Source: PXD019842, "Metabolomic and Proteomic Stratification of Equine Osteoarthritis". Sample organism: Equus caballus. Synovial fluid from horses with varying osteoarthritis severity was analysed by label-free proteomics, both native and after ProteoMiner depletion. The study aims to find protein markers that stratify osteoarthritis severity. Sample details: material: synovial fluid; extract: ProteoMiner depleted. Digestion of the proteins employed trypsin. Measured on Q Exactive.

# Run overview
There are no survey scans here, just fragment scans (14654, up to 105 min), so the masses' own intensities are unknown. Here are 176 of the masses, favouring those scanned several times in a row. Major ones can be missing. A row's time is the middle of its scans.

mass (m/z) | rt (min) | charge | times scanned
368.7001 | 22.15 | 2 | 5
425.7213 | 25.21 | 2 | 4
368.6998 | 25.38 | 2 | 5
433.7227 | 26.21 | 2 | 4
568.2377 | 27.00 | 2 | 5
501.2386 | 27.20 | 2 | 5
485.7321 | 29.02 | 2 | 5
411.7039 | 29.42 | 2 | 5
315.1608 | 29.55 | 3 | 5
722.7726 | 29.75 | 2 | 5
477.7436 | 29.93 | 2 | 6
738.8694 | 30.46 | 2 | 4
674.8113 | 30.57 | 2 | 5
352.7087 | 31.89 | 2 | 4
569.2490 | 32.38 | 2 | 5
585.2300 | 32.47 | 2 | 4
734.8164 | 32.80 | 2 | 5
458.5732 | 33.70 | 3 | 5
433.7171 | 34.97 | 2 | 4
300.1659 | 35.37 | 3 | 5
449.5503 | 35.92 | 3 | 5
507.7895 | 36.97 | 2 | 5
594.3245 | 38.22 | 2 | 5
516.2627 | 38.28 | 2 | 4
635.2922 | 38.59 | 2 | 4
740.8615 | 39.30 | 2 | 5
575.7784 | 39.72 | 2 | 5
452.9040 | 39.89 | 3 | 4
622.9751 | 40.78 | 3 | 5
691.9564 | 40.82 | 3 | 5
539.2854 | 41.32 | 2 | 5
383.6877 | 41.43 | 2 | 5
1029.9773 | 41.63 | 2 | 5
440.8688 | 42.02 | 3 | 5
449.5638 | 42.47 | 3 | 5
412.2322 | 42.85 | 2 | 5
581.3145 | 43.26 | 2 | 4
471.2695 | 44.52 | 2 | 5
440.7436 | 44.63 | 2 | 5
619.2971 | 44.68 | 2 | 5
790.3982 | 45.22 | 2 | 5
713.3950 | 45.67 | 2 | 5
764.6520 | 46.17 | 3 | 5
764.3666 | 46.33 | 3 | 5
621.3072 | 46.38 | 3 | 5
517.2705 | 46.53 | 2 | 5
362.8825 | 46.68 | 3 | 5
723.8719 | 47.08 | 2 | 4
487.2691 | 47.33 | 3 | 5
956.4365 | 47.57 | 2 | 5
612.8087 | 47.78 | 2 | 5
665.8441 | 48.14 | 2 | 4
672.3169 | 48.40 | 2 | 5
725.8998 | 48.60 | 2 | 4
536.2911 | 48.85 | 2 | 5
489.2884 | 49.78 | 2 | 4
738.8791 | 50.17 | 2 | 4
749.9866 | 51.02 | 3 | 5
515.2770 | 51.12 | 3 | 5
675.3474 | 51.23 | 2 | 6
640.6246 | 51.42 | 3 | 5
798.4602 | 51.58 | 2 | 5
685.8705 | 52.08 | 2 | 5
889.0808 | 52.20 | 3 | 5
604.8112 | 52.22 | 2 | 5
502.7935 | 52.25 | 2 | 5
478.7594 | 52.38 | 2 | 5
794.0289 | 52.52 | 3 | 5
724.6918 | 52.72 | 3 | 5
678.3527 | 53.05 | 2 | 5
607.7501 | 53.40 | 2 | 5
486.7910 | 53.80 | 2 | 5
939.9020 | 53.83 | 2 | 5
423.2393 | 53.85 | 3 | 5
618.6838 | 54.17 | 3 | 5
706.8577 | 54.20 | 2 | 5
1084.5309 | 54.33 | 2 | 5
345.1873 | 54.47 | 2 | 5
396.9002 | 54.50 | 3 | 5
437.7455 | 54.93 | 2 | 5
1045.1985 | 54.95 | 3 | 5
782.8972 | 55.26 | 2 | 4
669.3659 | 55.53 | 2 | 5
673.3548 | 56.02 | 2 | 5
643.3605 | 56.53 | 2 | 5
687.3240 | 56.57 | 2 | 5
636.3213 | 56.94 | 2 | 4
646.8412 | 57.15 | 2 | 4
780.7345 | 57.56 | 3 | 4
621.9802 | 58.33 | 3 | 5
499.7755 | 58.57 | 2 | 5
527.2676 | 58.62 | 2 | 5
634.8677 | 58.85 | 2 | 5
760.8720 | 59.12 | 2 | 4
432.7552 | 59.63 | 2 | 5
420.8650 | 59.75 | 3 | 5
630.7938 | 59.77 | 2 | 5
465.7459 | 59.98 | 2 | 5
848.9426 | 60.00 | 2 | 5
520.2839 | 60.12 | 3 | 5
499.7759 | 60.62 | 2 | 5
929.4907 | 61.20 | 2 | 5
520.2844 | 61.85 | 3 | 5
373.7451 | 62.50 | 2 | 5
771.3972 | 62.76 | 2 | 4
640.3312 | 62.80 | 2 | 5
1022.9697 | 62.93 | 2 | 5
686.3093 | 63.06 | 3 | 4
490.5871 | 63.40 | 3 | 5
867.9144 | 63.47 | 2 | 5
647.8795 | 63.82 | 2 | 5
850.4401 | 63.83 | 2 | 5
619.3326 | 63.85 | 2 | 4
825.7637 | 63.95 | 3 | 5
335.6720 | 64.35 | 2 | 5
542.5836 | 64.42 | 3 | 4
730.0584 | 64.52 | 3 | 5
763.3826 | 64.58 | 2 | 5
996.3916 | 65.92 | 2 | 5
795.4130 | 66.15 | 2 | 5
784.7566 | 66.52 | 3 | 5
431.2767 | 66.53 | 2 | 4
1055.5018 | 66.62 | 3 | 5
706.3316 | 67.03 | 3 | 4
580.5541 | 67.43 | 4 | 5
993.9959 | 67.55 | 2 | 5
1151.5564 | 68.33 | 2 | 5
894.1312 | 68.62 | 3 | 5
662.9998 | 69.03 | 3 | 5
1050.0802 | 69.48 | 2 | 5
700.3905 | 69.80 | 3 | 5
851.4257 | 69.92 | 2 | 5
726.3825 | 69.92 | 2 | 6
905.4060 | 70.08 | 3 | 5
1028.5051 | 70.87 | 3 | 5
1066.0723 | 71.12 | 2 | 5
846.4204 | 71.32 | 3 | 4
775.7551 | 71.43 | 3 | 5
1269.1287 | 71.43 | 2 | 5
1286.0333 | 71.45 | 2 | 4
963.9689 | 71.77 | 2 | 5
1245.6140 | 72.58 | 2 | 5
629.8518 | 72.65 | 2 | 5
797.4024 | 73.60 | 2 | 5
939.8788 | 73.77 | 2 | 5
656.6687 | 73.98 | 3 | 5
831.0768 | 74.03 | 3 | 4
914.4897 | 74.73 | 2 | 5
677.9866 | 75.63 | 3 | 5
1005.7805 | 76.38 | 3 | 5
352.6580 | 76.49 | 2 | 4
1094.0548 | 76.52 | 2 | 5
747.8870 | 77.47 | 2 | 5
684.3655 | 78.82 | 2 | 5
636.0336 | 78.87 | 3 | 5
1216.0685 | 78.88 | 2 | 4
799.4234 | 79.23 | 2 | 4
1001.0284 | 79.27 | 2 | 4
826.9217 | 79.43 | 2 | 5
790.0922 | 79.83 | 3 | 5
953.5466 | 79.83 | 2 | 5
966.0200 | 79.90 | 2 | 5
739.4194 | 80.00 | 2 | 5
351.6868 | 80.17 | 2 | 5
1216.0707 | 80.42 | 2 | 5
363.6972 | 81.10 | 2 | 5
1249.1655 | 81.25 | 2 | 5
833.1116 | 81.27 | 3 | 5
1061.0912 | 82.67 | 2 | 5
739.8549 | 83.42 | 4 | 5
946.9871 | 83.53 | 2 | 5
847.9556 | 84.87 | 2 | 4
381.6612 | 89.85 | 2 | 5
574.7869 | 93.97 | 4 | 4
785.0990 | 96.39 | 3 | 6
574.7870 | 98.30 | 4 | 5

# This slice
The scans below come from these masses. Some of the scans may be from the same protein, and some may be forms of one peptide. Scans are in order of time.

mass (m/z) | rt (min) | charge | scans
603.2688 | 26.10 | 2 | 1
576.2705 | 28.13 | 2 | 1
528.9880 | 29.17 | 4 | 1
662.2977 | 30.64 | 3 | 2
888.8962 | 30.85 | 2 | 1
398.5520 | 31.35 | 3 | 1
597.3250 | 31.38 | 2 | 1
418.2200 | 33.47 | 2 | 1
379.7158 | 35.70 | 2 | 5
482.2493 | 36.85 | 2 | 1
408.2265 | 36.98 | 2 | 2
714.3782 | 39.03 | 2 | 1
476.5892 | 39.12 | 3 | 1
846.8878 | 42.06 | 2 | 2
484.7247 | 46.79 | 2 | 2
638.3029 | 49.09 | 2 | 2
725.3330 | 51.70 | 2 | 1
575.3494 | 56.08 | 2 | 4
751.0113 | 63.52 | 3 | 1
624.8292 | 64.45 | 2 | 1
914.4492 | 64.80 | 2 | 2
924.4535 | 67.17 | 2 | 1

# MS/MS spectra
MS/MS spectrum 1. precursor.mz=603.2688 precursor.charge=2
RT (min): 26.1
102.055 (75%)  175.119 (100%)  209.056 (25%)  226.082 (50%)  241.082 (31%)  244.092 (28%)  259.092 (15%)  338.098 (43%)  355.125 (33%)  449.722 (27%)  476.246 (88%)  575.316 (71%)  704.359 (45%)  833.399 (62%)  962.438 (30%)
Annotated peaks: 175.119 is y1, 476.246 is y4, 575.316 is y5, 704.359 is y6, 833.399 is y7, 962.438 is y8, 244.092 is b2, 226.082 is b2-18, 355.125 is b3-18, 102.055 is a1, 241.082 is int(EE-18), 259.092 is int(EE)
Proposed peptides:
1) ENEEEVSVDR	0.99

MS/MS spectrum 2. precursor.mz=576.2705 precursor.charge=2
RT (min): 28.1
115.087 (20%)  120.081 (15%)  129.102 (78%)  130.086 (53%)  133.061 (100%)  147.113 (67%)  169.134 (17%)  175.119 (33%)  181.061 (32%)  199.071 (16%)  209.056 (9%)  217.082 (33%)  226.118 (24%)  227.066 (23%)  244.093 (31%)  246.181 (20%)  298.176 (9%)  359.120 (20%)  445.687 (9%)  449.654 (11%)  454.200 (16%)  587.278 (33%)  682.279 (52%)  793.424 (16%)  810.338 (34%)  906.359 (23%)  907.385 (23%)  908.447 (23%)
Annotated peaks: 147.113 is y1, 246.181 is y2, 793.424 is y6, 908.447 is y7, 244.093 is b2, 359.120 is b3, 906.359 is b7, 129.102 is y1-18, 130.086 is y1-17, 227.066 is b2-17, 120.081 is immonium F
Proposed peptides:
1) DQDFN[Deamidated]REVK	0.90

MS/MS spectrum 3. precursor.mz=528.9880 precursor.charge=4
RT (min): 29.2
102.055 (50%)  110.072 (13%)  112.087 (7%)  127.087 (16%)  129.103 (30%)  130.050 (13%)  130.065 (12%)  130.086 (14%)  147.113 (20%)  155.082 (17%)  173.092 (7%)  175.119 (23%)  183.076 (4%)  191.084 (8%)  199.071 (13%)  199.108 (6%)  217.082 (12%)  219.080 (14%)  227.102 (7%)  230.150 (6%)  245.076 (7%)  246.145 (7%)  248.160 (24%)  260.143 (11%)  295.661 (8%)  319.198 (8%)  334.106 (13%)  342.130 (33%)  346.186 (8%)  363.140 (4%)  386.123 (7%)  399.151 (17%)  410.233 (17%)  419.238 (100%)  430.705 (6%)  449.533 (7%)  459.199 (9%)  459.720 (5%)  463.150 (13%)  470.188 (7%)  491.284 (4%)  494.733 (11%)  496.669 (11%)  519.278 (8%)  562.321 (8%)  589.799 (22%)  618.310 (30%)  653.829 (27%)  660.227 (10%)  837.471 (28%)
Annotated peaks: 147.113 is y1, 248.160 is y2, 319.198 is y3, 837.471 is y8, 419.238 is y8^2+, 589.799 is y11^2+, 618.310 is y12^2+, 653.829 is y13^2+, 219.080 is b2, 334.106 is b3, 463.150 is b4, 129.103 is y1-18, 130.086 is y1-17, 230.150 is y2-18, 410.233 is y8-18^2+, 155.082 is b2-64, 399.151 is b4-64, 470.188 is b5-64, 660.227 is b7-18, 191.084 is a2, 173.092 is int(AT), 199.071 is int(SE-18), 199.108 is int(PE-28), 217.082 is int(SE), 227.102 is int(PE), 245.076 is int(DE), 342.130 is int(PED), 519.278 is int(PRGAH), 102.055 is immonium E, 110.072 is immonium H, 112.087 is immonium R-17
Proposed peptides:
1) M[Oxidation]ADEAGSEAGPEDPRGAHATK	0.99

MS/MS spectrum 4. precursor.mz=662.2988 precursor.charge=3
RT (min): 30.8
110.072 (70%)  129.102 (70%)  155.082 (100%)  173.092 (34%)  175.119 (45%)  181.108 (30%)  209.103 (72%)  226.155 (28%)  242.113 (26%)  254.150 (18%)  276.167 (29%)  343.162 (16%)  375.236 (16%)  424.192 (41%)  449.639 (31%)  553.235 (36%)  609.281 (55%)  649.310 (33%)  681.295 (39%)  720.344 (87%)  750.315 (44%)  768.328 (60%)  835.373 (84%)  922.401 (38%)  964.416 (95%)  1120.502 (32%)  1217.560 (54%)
Annotated peaks: nothing assigned
Proposed peptides: unidentified

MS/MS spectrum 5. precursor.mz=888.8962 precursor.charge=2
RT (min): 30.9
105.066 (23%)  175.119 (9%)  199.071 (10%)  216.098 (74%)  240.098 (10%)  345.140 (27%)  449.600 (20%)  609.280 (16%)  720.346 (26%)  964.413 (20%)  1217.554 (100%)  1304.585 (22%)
Annotated peaks: 175.119 is y1, 720.346 is y6, 964.413 is y8, 1217.554 is y11, 609.280 is y11^2+, 1304.585 is y12, 216.098 is b2, 345.140 is b3, 199.071 is b2-17
Proposed peptides:
1) SQEQSPGVEDANC[Carbamidomethyl]VTR	0.90

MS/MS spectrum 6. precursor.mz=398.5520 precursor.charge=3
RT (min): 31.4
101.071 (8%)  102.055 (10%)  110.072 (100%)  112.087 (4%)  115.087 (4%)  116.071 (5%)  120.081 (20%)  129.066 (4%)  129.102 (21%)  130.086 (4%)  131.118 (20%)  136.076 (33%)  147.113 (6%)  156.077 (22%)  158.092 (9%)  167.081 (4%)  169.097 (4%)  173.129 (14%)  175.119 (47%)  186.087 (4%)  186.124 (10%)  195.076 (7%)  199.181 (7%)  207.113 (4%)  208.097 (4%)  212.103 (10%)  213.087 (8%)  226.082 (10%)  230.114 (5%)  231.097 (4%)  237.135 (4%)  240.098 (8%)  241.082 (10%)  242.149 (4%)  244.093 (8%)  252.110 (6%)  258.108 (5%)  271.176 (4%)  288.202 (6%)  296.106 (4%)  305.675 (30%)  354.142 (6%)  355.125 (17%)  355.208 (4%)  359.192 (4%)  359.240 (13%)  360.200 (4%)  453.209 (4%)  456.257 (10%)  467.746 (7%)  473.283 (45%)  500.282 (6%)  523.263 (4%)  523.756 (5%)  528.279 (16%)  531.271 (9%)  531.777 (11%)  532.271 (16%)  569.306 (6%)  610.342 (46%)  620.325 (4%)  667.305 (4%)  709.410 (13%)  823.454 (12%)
Annotated peaks: 175.119 is y1, 288.202 is y2, 359.240 is y3, 473.283 is y4, 610.342 is y5, 305.675 is y5^2+, 709.410 is y6, 355.208 is y6^2+, 823.454 is y7, 242.149 is b2, 158.092 is y1-17, 271.176 is y2-17, 456.257 is y4-17, 467.746 is y8-18^2+, 531.777 is y9-18^2+, 532.271 is y9-17^2+, 186.087 is int(NA), 226.082 is int(EN-18), 230.114 is int(QE-28), 237.135 is int(VH), 240.098 is int(QE-18), 244.093 is int(EN), 252.110 is int(HN), 258.108 is int(QE), 101.071 is immonium Q, 102.055 is immonium E, 110.072 is immonium H, 112.087 is immonium R-17
Proposed peptides:
1) IQENVHNAIR	0.99

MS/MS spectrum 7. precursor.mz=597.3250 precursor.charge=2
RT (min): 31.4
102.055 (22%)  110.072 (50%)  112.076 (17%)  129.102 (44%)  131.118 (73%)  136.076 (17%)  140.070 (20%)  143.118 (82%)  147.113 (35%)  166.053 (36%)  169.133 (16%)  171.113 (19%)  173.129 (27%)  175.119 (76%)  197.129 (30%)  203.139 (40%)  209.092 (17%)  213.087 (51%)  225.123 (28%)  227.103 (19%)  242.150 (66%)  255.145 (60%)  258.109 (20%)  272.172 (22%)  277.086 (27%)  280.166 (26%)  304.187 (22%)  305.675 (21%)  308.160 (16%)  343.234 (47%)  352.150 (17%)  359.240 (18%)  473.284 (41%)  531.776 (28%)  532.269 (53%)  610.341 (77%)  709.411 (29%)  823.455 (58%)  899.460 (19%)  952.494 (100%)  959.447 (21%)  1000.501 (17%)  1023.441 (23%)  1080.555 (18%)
Same neutral mass as scan 6, at another charge and at about the same time. The peaks in common include that scan's b2, y1, y3, y4, y5, y5^2+, y6 and y7.
Annotated peaks: 175.119 is y1, 359.240 is y3, 473.284 is y4, 610.341 is y5, 305.675 is y5^2+, 709.411 is y6, 823.455 is y7, 952.494 is y8, 1080.555 is y9, 242.150 is b2, 531.776 is y9-18^2+, 532.269 is y9-17^2+, 225.123 is b2-17, 258.109 is int(QE), 102.055 is immonium E, 110.072 is immonium H
Proposed peptides:
1) IQENVHNAIR	0.99

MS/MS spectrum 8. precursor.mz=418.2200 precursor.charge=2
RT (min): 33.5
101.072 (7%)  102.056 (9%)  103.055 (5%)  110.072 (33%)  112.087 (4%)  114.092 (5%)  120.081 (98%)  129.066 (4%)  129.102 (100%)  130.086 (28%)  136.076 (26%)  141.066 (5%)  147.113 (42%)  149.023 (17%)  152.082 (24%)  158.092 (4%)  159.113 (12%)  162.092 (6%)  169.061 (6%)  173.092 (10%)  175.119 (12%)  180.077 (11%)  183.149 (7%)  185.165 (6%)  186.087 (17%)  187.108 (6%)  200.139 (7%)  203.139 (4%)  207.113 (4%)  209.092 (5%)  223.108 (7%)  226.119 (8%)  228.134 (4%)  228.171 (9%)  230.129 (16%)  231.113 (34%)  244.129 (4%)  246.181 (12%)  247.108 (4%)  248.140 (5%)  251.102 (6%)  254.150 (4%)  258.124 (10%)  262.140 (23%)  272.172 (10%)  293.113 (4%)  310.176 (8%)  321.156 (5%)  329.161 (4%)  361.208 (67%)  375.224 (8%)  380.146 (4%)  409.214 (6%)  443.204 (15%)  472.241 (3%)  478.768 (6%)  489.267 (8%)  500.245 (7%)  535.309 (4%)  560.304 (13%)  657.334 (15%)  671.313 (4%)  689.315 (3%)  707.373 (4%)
Annotated peaks: 147.113 is y1, 262.140 is y2, 375.224 is y3, 489.267 is y4, 560.304 is y5, 707.373 is y6, 129.102 is y1-18, 130.086 is y1-17, 244.129 is y2-18, 472.241 is y4-17, 258.124 is b2-18, 329.161 is b3-18, 443.204 is b4-18, 671.313 is b6-18, 101.072 is a1, 248.140 is a2, 409.214 is precursor-18^2+, 120.081 is immonium F
Proposed peptides:
1) QFANLDK	0.99

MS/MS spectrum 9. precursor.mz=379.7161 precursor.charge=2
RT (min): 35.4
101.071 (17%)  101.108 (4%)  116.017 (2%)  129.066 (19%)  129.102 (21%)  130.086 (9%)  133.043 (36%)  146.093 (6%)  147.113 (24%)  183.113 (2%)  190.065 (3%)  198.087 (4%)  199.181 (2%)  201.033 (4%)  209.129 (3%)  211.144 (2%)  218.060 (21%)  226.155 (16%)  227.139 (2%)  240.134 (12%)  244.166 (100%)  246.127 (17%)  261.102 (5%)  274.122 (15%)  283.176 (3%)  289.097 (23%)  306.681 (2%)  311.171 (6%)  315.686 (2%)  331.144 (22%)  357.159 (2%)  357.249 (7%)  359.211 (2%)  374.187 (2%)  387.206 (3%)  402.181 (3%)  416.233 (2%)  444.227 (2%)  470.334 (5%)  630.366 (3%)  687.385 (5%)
Annotated peaks: 147.113 is y1, 244.166 is y2, 357.249 is y3, 470.334 is y4, 630.366 is y5, 315.686 is y5^2+, 687.385 is y6, 129.066 is b2, 289.097 is b3, 402.181 is b4, 129.102 is y1-18, 130.086 is y1-17, 226.155 is y2-18, 227.139 is y2-17, 101.071 is a2, 261.102 is a3, 374.187 is a4, 190.065 is int(GC[Carbamidomethyl]-28), 211.144 is int(IP), 218.060 is int(GC[Carbamidomethyl]), 246.127 is int(C[Carbamidomethyl]L-28), 274.122 is int(C[Carbamidomethyl]L), 331.144 is int(GC[Carbamidomethyl]L), 387.206 is int(C[Carbamidomethyl]LI), 444.227 is int(GC[Carbamidomethyl]LI), 101.108 is immonium K, 133.043 is immonium C(cam)
Proposed peptides:
1) AGC[Carbamidomethyl]LIPK	0.98

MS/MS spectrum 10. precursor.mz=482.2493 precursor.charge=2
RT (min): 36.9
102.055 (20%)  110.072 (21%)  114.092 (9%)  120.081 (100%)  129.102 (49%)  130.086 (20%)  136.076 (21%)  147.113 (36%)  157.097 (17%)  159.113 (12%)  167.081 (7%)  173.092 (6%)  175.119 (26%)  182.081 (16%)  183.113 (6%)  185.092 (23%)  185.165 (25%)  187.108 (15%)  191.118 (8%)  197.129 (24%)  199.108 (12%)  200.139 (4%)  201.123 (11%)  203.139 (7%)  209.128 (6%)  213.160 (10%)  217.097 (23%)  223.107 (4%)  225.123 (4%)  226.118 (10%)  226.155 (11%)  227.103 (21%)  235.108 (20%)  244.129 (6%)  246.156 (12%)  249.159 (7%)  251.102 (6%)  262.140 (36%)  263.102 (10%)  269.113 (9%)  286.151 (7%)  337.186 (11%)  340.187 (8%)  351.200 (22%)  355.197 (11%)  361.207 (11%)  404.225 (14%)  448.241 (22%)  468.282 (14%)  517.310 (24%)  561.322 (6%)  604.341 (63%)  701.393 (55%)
Annotated peaks: 175.119 is y1, 404.225 is y3, 517.310 is y4, 604.341 is y5, 701.393 is y6, 351.200 is y6^2+, 263.102 is b2, 286.151 is y2-17, 235.108 is a2, 120.081 is immonium F
Proposed peptides:
1) FDPSLTQR	0.99

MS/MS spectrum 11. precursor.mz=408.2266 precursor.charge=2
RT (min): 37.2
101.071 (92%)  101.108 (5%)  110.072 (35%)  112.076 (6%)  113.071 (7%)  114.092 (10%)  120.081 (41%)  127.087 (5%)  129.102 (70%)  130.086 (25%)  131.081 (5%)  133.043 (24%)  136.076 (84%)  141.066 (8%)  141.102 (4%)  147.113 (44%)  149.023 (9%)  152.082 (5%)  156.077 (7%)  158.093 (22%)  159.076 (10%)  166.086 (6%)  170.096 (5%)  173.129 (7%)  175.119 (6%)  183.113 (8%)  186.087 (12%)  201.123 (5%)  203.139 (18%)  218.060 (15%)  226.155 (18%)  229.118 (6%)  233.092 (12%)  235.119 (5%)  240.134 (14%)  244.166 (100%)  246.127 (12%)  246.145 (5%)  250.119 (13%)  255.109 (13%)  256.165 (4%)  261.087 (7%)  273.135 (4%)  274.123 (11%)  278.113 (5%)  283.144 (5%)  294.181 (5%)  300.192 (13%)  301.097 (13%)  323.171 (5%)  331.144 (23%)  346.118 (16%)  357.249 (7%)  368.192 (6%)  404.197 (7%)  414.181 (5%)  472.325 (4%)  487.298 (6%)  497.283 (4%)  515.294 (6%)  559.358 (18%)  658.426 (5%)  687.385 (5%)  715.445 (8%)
Relative to scan 9, the neutral mass is about 57.02 Da heavier. Shared peaks include scan 9's y1, y2, y3 and y6. Shifted by that mass: scan 9's b2 to 186.087, b3 to 346.118.
Annotated peaks: 147.113 is y1, 244.166 is y2, 357.249 is y3, 687.385 is y6, 186.087 is b2, 346.118 is b3, 129.102 is y1-18, 130.086 is y1-17, 226.155 is y2-18, 101.071 is a1, 158.093 is a2, 331.144 is int(GC[Carbamidomethyl]L), 101.108 is immonium K, 133.043 is immonium C(cam)
Proposed peptides:
1) [Carbamidomethyl]-AGC[Carbamidomethyl]LIPK	0.90

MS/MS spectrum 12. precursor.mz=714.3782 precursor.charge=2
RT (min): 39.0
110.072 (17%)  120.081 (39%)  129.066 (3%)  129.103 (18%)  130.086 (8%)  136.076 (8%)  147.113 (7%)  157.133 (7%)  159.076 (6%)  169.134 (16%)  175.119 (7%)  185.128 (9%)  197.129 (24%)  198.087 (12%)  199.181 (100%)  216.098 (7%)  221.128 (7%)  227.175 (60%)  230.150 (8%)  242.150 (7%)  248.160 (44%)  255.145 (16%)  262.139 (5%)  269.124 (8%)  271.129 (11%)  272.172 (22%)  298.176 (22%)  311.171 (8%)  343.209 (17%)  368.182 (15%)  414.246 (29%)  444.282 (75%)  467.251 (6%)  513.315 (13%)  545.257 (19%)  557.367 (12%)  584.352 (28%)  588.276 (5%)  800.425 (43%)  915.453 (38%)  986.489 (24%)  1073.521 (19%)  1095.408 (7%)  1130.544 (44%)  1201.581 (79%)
Annotated peaks: 175.119 is y1, 272.172 is y2, 343.209 is y3, 414.246 is y4, 513.315 is y5, 584.352 is y6, 800.425 is y8, 986.489 is y10, 1073.521 is y11, 1130.544 is y12, 1201.581 is y13, 227.175 is b2, 255.145 is y2-17, 199.181 is a2, 129.066 is int(AG), 157.133 is int(LA-28), 159.076 is int(SA), 185.128 is int(LA), 198.087 is int(AGS-18), 216.098 is int(AGS), 242.150 is int(LAG)
Proposed peptides:
1) ILAGSADSEAVAAPR	0.99

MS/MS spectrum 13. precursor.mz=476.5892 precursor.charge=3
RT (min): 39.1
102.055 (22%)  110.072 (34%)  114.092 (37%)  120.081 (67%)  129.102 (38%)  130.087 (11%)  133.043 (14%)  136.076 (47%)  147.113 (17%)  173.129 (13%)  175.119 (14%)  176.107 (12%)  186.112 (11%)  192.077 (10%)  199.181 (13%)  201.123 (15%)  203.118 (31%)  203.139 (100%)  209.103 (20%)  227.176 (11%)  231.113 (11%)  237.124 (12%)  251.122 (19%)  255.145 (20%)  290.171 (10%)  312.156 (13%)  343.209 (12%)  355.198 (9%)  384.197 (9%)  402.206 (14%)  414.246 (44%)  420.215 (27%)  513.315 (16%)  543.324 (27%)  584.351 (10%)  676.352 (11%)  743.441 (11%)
Same neutral mass as scan 12, at another charge and at about the same time. Shared peaks include scan 12's b2, y1, y3, y4, y5 and y6.
Annotated peaks: 175.119 is y1, 343.209 is y3, 414.246 is y4, 513.315 is y5, 584.351 is y6, 227.176 is b2, 255.145 is y2-17, 199.181 is a2, 102.055 is immonium E
Proposed peptides:
1) ILAGSADSEAVAAPR	0.90

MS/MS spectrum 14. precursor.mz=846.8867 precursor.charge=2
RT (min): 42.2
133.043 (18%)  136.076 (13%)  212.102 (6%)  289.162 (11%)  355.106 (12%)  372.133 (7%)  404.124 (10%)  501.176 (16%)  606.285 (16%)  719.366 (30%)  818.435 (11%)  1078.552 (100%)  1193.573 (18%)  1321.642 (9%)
Annotated peaks: 289.162 is y2, 606.285 is y5, 719.366 is y6, 818.435 is y7, 1078.552 is y9, 1193.573 is y10, 1321.642 is y11, 212.102 is b2, 372.133 is b3, 355.106 is b3-17, 404.124 is int(C[Carbamidomethyl]QD), 501.176 is int(PC[Carbamidomethyl]QD), 133.043 is immonium C(cam), 136.076 is immonium Y
Proposed peptides:
1) NPC[Carbamidomethyl]QDPYVLTSENR	0.99

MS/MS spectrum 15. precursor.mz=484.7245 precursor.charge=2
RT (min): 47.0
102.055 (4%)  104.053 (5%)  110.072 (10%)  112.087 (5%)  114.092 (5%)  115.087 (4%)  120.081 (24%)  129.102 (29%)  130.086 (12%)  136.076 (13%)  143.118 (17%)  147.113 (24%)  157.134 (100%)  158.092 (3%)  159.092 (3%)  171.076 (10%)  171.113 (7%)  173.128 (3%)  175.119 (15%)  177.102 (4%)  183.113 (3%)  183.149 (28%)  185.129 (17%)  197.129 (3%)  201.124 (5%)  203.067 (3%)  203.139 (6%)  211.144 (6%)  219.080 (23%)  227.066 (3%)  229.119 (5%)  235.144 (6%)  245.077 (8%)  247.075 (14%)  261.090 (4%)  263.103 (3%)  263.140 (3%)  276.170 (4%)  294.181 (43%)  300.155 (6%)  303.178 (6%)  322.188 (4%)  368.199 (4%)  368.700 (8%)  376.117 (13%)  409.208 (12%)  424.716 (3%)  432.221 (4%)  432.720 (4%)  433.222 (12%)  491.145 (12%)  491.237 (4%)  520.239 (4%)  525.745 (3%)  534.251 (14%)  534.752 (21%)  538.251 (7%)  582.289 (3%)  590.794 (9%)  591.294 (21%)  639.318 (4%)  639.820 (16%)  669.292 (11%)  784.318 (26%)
Annotated peaks: 147.113 is y1, 294.181 is y2, 409.208 is y3, 538.251 is y4, 669.292 is y5, 784.318 is y6, 185.129 is b2, 300.155 is b3, 129.102 is y1-18, 130.086 is y1-17, 276.170 is y2-18, 520.239 is y4-18, 157.134 is a2, 201.124 is int(LD-28), 219.080 is int(DM-28), 227.066 is int(ED-18), 229.119 is int(LD), 245.077 is int(ED), 247.075 is int(DM), 261.090 is int(ME), 263.103 is int(DF), 376.117 is int(DME), 491.145 is int(DMED), 102.055 is immonium E, 104.053 is immonium M, 120.081 is immonium F
Proposed peptides:
1) ALDMEDFK	0.99

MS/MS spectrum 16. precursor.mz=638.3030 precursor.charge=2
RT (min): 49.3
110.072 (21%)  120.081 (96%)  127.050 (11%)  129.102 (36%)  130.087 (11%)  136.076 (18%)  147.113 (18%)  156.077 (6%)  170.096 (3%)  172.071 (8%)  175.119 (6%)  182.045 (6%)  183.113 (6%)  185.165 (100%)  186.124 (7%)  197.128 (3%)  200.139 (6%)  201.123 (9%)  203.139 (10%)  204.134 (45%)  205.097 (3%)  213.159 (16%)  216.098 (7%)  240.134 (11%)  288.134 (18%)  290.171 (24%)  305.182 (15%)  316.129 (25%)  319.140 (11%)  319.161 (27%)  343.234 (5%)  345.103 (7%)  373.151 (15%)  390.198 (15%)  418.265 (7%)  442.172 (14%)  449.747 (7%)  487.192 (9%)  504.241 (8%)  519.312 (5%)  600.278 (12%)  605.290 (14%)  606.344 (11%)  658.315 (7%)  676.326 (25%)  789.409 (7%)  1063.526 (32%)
Annotated peaks: 147.113 is y1, 204.134 is y2, 319.161 is y3, 390.198 is y4, 504.241 is y5, 605.290 is y6, 676.326 is y7, 789.409 is y8, 316.129 is b3, 373.151 is b4, 487.192 is b5, 600.278 is b6, 129.102 is y1-18, 130.087 is y1-17, 186.124 is y2-18, 658.315 is y7-18, 288.134 is a3, 172.071 is int(GN), 205.097 is int(GF), 216.098 is int(TN), 319.140 is int(FGN), 120.081 is immonium F
Proposed peptides:
1) [Gln->pyro-Glu]-QGFGNIATNADGK	0.99

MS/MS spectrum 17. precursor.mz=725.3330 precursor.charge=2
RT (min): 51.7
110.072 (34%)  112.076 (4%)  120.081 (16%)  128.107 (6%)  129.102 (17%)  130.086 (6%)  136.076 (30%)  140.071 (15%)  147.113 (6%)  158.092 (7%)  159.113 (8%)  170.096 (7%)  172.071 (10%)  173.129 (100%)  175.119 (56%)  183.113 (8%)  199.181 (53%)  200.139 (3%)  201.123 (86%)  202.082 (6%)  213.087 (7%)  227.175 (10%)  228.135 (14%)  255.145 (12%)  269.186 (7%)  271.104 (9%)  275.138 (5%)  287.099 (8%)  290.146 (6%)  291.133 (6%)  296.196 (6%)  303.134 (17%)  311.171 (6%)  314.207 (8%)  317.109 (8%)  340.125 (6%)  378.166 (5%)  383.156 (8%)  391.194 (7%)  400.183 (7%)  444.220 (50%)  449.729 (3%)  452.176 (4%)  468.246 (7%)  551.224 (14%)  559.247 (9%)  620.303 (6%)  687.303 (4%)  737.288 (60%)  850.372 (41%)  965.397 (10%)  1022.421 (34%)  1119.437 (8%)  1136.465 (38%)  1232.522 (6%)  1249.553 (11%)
Annotated peaks: 175.119 is y1, 290.146 is y2, 391.194 is y3, 551.224 is y4, 737.288 is y6, 850.372 is y7, 965.397 is y8, 1022.421 is y9, 1136.465 is y10, 1249.553 is y11, 201.123 is b2, 314.207 is b3, 158.092 is y1-17, 1119.437 is y10-17, 1232.522 is y11-17, 183.113 is b2-18, 296.196 is b3-18, 468.246 is b5-17, 173.129 is a2, 172.071 is int(NG), 199.181 is int(LL-28), 200.139 is int(LN-28), 227.175 is int(LL), 228.135 is int(LN), 287.099 is int(NGD), 400.183 is int(LNGD)
Proposed peptides:
1) SLLNGDIGEC[Carbamidomethyl]TDR	0.90

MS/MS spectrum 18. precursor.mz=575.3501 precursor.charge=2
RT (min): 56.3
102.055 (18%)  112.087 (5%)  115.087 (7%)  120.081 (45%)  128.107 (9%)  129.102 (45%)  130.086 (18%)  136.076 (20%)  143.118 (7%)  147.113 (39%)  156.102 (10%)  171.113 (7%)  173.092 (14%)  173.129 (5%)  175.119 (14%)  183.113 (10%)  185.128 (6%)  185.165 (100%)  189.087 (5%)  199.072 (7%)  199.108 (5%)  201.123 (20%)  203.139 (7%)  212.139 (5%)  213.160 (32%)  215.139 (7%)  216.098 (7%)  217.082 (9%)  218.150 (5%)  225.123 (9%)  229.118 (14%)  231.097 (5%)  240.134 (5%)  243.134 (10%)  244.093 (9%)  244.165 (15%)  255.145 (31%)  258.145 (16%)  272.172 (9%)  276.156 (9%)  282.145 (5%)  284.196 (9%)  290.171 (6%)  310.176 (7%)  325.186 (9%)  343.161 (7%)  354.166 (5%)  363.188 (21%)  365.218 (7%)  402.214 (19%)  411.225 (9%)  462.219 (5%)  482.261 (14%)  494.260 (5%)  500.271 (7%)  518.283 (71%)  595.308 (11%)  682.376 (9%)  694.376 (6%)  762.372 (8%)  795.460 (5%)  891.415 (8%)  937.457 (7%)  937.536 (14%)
Annotated peaks: 147.113 is y1, 310.176 is y2, 411.225 is y3, 482.261 is y4, 682.376 is y6, 795.460 is y7, 937.536 is y9, 213.160 is b2, 284.196 is b3, 129.102 is y1-18, 130.086 is y1-17, 185.165 is a2, 136.076 is immonium Y
Proposed peptides:
1) IVAALSIATYK	0.99

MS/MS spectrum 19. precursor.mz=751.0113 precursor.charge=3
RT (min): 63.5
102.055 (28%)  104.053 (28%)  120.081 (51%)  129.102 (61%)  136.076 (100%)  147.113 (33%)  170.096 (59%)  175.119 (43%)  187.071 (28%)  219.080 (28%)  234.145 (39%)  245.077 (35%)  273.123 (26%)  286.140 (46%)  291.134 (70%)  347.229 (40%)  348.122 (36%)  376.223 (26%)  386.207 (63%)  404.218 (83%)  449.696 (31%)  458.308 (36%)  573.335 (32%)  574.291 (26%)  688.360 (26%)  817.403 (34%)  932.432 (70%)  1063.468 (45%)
Annotated peaks: 175.119 is y1, 458.308 is y4, 573.335 is y5, 688.360 is y6, 817.403 is y7, 932.432 is y8, 1063.468 is y9, 219.080 is b2, 348.122 is b3, 574.291 is b5, 102.055 is immonium E, 104.053 is immonium M
Proposed peptides:
1) AM[Oxidation]ELLQEEDLMDEDDIAVR	0.99

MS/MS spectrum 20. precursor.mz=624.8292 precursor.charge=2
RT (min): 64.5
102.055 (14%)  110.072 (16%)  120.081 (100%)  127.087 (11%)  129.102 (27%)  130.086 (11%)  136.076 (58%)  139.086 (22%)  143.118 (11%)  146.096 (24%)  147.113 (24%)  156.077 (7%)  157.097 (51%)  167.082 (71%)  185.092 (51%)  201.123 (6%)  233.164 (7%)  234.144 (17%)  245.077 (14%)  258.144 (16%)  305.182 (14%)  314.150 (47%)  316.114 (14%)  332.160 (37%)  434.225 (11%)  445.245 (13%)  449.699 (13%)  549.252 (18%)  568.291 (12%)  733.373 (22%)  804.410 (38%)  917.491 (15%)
Annotated peaks: 147.113 is y1, 234.144 is y2, 305.182 is y3, 434.225 is y4, 549.252 is y5, 733.373 is y7, 804.410 is y8, 917.491 is y9, 185.092 is b2, 332.160 is b3, 445.245 is b4, 129.102 is y1-18, 130.086 is y1-17, 167.082 is b2-18, 314.150 is b3-18, 157.097 is a2, 245.077 is int(DE), 316.114 is int(DEA), 102.055 is immonium E, 120.081 is immonium F
Proposed peptides:
1) [Delta:H(2)C(2)]-ASFLAAIDEASK	0.90

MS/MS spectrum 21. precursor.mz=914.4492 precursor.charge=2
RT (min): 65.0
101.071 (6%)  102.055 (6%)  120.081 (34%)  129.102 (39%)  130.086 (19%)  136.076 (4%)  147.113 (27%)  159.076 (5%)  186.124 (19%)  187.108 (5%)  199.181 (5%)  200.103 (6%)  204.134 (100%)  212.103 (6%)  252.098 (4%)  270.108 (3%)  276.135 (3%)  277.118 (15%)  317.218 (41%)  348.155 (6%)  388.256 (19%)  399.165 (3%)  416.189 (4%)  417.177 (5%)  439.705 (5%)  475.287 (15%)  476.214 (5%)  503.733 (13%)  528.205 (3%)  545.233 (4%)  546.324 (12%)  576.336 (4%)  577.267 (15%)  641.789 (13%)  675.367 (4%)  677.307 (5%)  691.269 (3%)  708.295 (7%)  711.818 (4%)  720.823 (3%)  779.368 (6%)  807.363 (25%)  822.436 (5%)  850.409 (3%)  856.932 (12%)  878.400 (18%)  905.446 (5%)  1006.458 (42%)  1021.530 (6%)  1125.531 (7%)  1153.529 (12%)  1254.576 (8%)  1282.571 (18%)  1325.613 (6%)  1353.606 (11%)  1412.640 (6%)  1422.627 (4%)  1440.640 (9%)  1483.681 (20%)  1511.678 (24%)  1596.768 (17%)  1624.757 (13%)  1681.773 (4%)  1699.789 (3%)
Annotated peaks: 147.113 is y1, 204.134 is y2, 317.218 is y3, 388.256 is y4, 475.287 is y5, 546.324 is y6, 675.367 is y7, 822.436 is y8, 1021.530 is y10, 856.932 is y16^2+, 416.189 is b4, 545.233 is b5, 708.295 is b6, 807.363 is b7, 878.400 is b8, 439.705 is b8^2+, 1006.458 is b9, 503.733 is b9^2+, 1153.529 is b10, 577.267 is b10^2+, 1282.571 is b11, 641.789 is b11^2+, 1353.606 is b12, 677.307 is b12^2+, 1440.640 is b13, 720.823 is b13^2+, 1511.678 is b14, 1624.757 is b15, 1681.773 is b16, 129.102 is y1-18, 130.086 is y1-17, 186.124 is y2-18, 187.108 is y2-17, 399.165 is b4-17, 528.205 is b5-17, 691.269 is b6-17, 1422.627 is b13-18, 711.818 is b13-18^2+, 779.368 is a7, 850.409 is a8, 1125.531 is a10, 1254.576 is a11, 1325.613 is a12, 1412.640 is a13, 1483.681 is a14, 1596.768 is a15, 905.446 is precursor-18^2+, 159.076 is int(AS), 200.103 is int(AQ), 276.135 is int(QF), 277.118 is int(FE), 348.155 is int(FEA), 476.214 is int(AQFE), 101.071 is immonium Q, 102.055 is immonium E, 120.081 is immonium F, 136.076 is immonium Y
Proposed peptides:
1) DSGREYVAQFEASALGK	0.99

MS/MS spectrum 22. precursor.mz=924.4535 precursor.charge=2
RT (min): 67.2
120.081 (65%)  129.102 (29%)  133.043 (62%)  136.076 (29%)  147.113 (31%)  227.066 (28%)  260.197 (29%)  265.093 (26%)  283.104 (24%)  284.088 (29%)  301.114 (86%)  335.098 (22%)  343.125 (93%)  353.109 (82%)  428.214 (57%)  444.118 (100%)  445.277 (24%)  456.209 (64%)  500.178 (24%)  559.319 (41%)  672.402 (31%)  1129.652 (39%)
Annotated peaks: 147.113 is y1, 260.197 is y2, 445.277 is y4, 559.319 is y5, 672.402 is y6, 1129.652 is y11, 301.114 is b3, 129.102 is y1-18, 227.066 is b2-17, 283.104 is b3-18, 284.088 is b3-17, 444.118 is b4-17, 343.125 is int(Q[Ammonia-loss]SSG), 120.081 is immonium F, 133.043 is immonium C(cam)
Proposed peptides:
1) ENGC[Carbamidomethyl]FQ[Ammonia-loss]SSGLLLNNAIK	0.45
2) EN[Ammonia-loss]GC[Carbamidomethyl]FQSSGLLLNNAIK	0.25

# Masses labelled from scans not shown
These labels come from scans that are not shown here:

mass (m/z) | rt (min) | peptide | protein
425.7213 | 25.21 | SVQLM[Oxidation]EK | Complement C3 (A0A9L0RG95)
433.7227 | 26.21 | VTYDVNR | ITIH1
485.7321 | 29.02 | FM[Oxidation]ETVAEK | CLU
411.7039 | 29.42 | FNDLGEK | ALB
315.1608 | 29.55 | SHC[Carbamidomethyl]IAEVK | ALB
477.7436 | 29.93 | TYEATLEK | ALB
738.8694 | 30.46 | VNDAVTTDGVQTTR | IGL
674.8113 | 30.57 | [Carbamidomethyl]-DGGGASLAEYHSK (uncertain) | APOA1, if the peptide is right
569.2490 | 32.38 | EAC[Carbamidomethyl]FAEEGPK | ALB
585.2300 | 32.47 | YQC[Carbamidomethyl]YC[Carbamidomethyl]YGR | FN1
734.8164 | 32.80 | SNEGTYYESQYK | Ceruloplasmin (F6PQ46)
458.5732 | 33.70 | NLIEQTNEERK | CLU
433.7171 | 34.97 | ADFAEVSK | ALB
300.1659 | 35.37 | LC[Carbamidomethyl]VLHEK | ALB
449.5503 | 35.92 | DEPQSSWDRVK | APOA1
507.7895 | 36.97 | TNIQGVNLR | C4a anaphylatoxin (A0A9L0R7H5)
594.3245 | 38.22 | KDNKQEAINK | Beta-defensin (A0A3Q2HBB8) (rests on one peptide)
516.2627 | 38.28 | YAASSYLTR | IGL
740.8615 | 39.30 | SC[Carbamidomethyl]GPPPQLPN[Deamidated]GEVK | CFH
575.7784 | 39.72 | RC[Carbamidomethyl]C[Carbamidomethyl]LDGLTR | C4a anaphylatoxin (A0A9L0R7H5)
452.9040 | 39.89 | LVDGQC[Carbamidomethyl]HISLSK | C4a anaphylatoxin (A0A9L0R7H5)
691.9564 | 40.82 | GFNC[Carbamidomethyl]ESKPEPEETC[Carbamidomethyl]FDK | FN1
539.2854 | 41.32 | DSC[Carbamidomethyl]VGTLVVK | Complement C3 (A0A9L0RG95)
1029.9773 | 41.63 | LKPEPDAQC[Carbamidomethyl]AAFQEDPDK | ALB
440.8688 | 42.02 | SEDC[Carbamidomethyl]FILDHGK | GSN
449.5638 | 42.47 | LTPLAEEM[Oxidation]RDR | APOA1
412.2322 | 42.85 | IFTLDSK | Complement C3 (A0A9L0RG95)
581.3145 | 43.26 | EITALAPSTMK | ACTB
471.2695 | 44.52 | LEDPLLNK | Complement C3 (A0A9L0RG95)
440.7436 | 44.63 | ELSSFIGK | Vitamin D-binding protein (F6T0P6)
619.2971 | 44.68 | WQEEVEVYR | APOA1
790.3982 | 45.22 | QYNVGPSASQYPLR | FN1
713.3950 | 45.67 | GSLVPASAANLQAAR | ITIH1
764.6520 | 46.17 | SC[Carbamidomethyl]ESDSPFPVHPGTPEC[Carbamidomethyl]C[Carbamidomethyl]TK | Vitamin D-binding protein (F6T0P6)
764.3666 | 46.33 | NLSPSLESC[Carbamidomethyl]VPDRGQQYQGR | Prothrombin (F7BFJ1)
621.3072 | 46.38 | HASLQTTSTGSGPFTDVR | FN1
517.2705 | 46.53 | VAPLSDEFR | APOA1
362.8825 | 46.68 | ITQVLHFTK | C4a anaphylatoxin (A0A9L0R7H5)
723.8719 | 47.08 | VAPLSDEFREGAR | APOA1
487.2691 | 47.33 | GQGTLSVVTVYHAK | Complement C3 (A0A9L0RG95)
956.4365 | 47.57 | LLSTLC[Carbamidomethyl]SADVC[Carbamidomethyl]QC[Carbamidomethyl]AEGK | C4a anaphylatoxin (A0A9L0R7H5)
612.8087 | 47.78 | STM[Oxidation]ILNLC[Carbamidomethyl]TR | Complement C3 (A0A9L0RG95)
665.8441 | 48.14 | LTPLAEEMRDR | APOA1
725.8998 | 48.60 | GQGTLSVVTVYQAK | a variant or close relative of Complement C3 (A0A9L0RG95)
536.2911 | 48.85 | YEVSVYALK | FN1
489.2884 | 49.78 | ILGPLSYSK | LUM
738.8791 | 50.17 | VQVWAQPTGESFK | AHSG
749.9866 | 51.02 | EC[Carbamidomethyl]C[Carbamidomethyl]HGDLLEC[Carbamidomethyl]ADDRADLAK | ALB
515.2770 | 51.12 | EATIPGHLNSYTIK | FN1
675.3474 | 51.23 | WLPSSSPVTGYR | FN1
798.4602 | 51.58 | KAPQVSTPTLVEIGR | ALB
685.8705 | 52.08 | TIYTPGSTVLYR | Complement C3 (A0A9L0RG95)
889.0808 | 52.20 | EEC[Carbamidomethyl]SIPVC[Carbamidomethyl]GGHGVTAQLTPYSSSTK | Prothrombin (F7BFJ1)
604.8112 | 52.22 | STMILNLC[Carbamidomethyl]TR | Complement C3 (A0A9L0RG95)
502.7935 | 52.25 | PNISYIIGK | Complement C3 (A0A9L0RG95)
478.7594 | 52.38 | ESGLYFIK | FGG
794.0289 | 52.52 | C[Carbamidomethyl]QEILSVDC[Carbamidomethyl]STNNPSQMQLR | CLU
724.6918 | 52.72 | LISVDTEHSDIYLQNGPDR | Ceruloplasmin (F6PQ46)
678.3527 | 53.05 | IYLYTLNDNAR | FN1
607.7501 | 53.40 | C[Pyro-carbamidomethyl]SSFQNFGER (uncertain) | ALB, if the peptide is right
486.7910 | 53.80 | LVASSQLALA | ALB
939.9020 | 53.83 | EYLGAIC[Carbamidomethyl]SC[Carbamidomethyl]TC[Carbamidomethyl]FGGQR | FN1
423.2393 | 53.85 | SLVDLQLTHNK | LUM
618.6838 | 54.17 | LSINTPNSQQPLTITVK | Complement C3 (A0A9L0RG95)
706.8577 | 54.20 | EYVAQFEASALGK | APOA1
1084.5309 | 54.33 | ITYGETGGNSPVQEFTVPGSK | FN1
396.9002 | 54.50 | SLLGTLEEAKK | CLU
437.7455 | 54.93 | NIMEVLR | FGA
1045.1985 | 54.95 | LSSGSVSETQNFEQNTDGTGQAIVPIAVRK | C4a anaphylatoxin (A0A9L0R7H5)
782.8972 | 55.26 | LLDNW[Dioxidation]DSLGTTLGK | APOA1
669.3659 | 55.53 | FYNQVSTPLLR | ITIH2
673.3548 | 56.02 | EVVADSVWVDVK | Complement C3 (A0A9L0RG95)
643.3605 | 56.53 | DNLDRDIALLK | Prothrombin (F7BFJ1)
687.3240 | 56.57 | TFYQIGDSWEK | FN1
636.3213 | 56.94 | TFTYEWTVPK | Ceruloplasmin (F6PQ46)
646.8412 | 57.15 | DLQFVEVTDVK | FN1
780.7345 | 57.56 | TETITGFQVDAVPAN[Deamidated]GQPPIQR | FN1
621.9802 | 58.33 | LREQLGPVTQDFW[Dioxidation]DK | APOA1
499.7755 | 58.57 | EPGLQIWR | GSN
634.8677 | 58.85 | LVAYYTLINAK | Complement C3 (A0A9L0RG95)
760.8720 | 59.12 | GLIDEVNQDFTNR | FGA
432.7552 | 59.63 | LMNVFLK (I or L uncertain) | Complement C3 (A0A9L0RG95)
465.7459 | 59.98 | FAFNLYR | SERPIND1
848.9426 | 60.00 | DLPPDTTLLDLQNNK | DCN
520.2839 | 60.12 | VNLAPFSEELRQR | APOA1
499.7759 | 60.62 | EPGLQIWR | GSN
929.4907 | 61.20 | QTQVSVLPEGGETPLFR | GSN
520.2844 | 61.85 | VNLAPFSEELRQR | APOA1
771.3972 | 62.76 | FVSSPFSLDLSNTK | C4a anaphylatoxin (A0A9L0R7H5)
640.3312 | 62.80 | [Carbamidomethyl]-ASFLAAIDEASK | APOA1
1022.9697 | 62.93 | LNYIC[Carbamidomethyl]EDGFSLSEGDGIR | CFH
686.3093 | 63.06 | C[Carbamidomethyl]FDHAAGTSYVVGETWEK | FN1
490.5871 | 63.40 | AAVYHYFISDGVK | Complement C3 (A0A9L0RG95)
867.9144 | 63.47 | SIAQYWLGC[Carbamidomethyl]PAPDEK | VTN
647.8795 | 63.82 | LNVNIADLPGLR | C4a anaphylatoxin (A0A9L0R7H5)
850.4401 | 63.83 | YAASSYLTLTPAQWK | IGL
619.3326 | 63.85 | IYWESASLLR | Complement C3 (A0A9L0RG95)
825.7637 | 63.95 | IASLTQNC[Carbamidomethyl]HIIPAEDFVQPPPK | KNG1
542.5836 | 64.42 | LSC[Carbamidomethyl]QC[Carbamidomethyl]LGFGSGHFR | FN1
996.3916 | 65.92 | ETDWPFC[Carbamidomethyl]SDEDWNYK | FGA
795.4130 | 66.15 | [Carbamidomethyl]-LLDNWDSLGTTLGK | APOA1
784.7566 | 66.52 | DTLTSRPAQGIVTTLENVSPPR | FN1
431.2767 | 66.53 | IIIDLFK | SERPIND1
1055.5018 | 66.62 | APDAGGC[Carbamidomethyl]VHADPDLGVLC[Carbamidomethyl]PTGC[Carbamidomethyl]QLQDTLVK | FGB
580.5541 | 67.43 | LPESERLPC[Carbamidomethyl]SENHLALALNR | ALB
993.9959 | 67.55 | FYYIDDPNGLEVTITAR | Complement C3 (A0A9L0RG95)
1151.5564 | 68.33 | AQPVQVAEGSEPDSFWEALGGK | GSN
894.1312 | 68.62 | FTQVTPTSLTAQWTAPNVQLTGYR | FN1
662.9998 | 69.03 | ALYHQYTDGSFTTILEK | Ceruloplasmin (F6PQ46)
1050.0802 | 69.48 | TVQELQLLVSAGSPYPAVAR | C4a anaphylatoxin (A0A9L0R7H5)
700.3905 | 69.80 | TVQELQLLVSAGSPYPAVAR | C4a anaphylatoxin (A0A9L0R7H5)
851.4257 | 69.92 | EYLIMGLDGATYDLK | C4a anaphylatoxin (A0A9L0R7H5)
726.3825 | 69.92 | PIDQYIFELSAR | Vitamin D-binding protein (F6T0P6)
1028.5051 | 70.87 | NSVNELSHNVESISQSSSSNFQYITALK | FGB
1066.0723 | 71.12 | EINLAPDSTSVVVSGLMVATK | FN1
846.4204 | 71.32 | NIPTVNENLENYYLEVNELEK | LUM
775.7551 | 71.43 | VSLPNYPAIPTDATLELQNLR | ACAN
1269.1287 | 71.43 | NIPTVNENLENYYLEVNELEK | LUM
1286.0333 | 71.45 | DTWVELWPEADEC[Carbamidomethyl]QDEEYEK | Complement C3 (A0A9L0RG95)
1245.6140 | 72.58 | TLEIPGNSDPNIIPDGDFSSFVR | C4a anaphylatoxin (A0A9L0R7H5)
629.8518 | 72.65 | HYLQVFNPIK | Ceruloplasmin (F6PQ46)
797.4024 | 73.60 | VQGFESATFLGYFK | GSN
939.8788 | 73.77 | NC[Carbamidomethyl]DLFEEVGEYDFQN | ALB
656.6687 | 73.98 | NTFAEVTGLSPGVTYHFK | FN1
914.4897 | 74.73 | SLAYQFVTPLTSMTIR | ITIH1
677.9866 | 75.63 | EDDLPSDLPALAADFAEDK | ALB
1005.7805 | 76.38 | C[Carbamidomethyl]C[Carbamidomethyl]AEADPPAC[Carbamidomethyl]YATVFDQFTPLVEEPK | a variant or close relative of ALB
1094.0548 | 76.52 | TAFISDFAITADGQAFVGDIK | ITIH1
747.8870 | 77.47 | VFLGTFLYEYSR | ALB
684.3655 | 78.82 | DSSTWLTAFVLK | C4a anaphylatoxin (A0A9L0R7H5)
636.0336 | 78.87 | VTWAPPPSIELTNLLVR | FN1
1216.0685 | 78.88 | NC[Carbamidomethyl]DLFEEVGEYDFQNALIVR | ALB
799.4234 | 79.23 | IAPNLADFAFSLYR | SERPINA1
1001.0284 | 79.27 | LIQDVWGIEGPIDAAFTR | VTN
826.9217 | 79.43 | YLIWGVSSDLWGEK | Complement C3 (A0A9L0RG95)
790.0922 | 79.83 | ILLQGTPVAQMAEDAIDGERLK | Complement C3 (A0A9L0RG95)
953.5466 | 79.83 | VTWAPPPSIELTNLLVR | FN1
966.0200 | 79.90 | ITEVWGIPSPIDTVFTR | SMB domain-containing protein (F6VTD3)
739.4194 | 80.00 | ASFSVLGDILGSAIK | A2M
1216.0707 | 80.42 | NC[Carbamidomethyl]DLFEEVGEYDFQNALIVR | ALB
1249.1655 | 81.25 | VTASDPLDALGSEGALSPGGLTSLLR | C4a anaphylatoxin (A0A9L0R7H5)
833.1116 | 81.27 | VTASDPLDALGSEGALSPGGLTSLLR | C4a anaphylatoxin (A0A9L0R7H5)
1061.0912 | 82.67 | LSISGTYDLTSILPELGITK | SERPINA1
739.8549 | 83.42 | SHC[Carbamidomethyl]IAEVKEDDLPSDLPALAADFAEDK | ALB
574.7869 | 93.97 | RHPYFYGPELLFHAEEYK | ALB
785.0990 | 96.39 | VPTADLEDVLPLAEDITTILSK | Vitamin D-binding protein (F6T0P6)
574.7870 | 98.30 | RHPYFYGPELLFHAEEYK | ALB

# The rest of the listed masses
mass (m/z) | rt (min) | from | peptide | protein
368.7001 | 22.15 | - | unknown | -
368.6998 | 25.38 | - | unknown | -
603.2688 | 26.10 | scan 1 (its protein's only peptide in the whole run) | ENEEEVSVDR | S-methyl-5'-thioadenosine phosphorylase (A0A3Q2KL85) (rests on one peptide)
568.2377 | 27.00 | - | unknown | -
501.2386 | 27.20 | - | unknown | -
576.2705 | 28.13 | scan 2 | DQDFN[Deamidated]REVK | Prothrombin (F7BFJ1)
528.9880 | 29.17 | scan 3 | M[Oxidation]ADEAGSEAGPEDPRGAHATK | FGA
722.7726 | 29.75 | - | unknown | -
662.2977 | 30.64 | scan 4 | unknown | -
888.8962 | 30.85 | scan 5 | SQEQSPGVEDANC[Carbamidomethyl]VTR | Ceruloplasmin (F6PQ46)
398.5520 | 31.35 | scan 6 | IQENVHNAIR | ITIH3
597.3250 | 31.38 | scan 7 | IQENVHNAIR | ITIH3
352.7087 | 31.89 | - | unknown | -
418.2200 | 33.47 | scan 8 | QFANLDK | PROS1
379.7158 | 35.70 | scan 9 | AGC[Carbamidomethyl]LIPK | a variant or close relative of ALB
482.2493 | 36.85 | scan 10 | FDPSLTQR | SERPINF2
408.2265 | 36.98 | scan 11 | [Carbamidomethyl]-AGC[Carbamidomethyl]LIPK | a variant or close relative of ALB
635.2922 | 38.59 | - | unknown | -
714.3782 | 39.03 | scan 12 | ILAGSADSEAVAAPR | PCSK1N
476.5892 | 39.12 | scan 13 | ILAGSADSEAVAAPR | PCSK1N
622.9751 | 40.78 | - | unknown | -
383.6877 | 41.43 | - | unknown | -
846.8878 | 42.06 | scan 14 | NPC[Carbamidomethyl]QDPYVLTSENR | EFEMP1
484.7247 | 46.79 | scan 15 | ALDMEDFK | ITIH2
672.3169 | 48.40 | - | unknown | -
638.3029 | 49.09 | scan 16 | [Gln->pyro-Glu]-QGFGNIATNADGK | FGB
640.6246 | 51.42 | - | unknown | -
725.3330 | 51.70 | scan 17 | SLLNGDIGEC[Carbamidomethyl]TDR | KNG1
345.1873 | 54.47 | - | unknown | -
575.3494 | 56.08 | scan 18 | IVAALSIATYK | SMB domain-containing protein (F6VTD3)
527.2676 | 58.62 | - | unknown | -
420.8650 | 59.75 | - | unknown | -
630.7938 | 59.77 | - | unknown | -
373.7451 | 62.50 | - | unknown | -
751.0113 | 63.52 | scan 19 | AM[Oxidation]ELLQEEDLMDEDDIAVR | C4a anaphylatoxin (A0A9L0R7H5)
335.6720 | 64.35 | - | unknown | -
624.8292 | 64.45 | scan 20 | [Delta:H(2)C(2)]-ASFLAAIDEASK | APOA1
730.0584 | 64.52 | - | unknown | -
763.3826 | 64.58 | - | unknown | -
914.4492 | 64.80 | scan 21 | DSGREYVAQFEASALGK | APOA1
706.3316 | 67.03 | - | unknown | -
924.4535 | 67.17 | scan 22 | ENGC[Carbamidomethyl]FQ[Ammonia-loss]SSGLLLNNAIK (only a guess) | Pregnancy zone protein (F6REX3), if the peptide is right
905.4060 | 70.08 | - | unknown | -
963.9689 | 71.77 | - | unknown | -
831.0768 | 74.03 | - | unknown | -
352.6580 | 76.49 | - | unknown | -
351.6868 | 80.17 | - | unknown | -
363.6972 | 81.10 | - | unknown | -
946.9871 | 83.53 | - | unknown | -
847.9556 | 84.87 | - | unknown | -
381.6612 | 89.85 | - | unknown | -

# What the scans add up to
- Scans 20 and 21: 2 peptides of Apolipoprotein A-I (APOA1, A0A9L0RR06). These scans cover residues 47-63 and 235-246 of its 251 residues.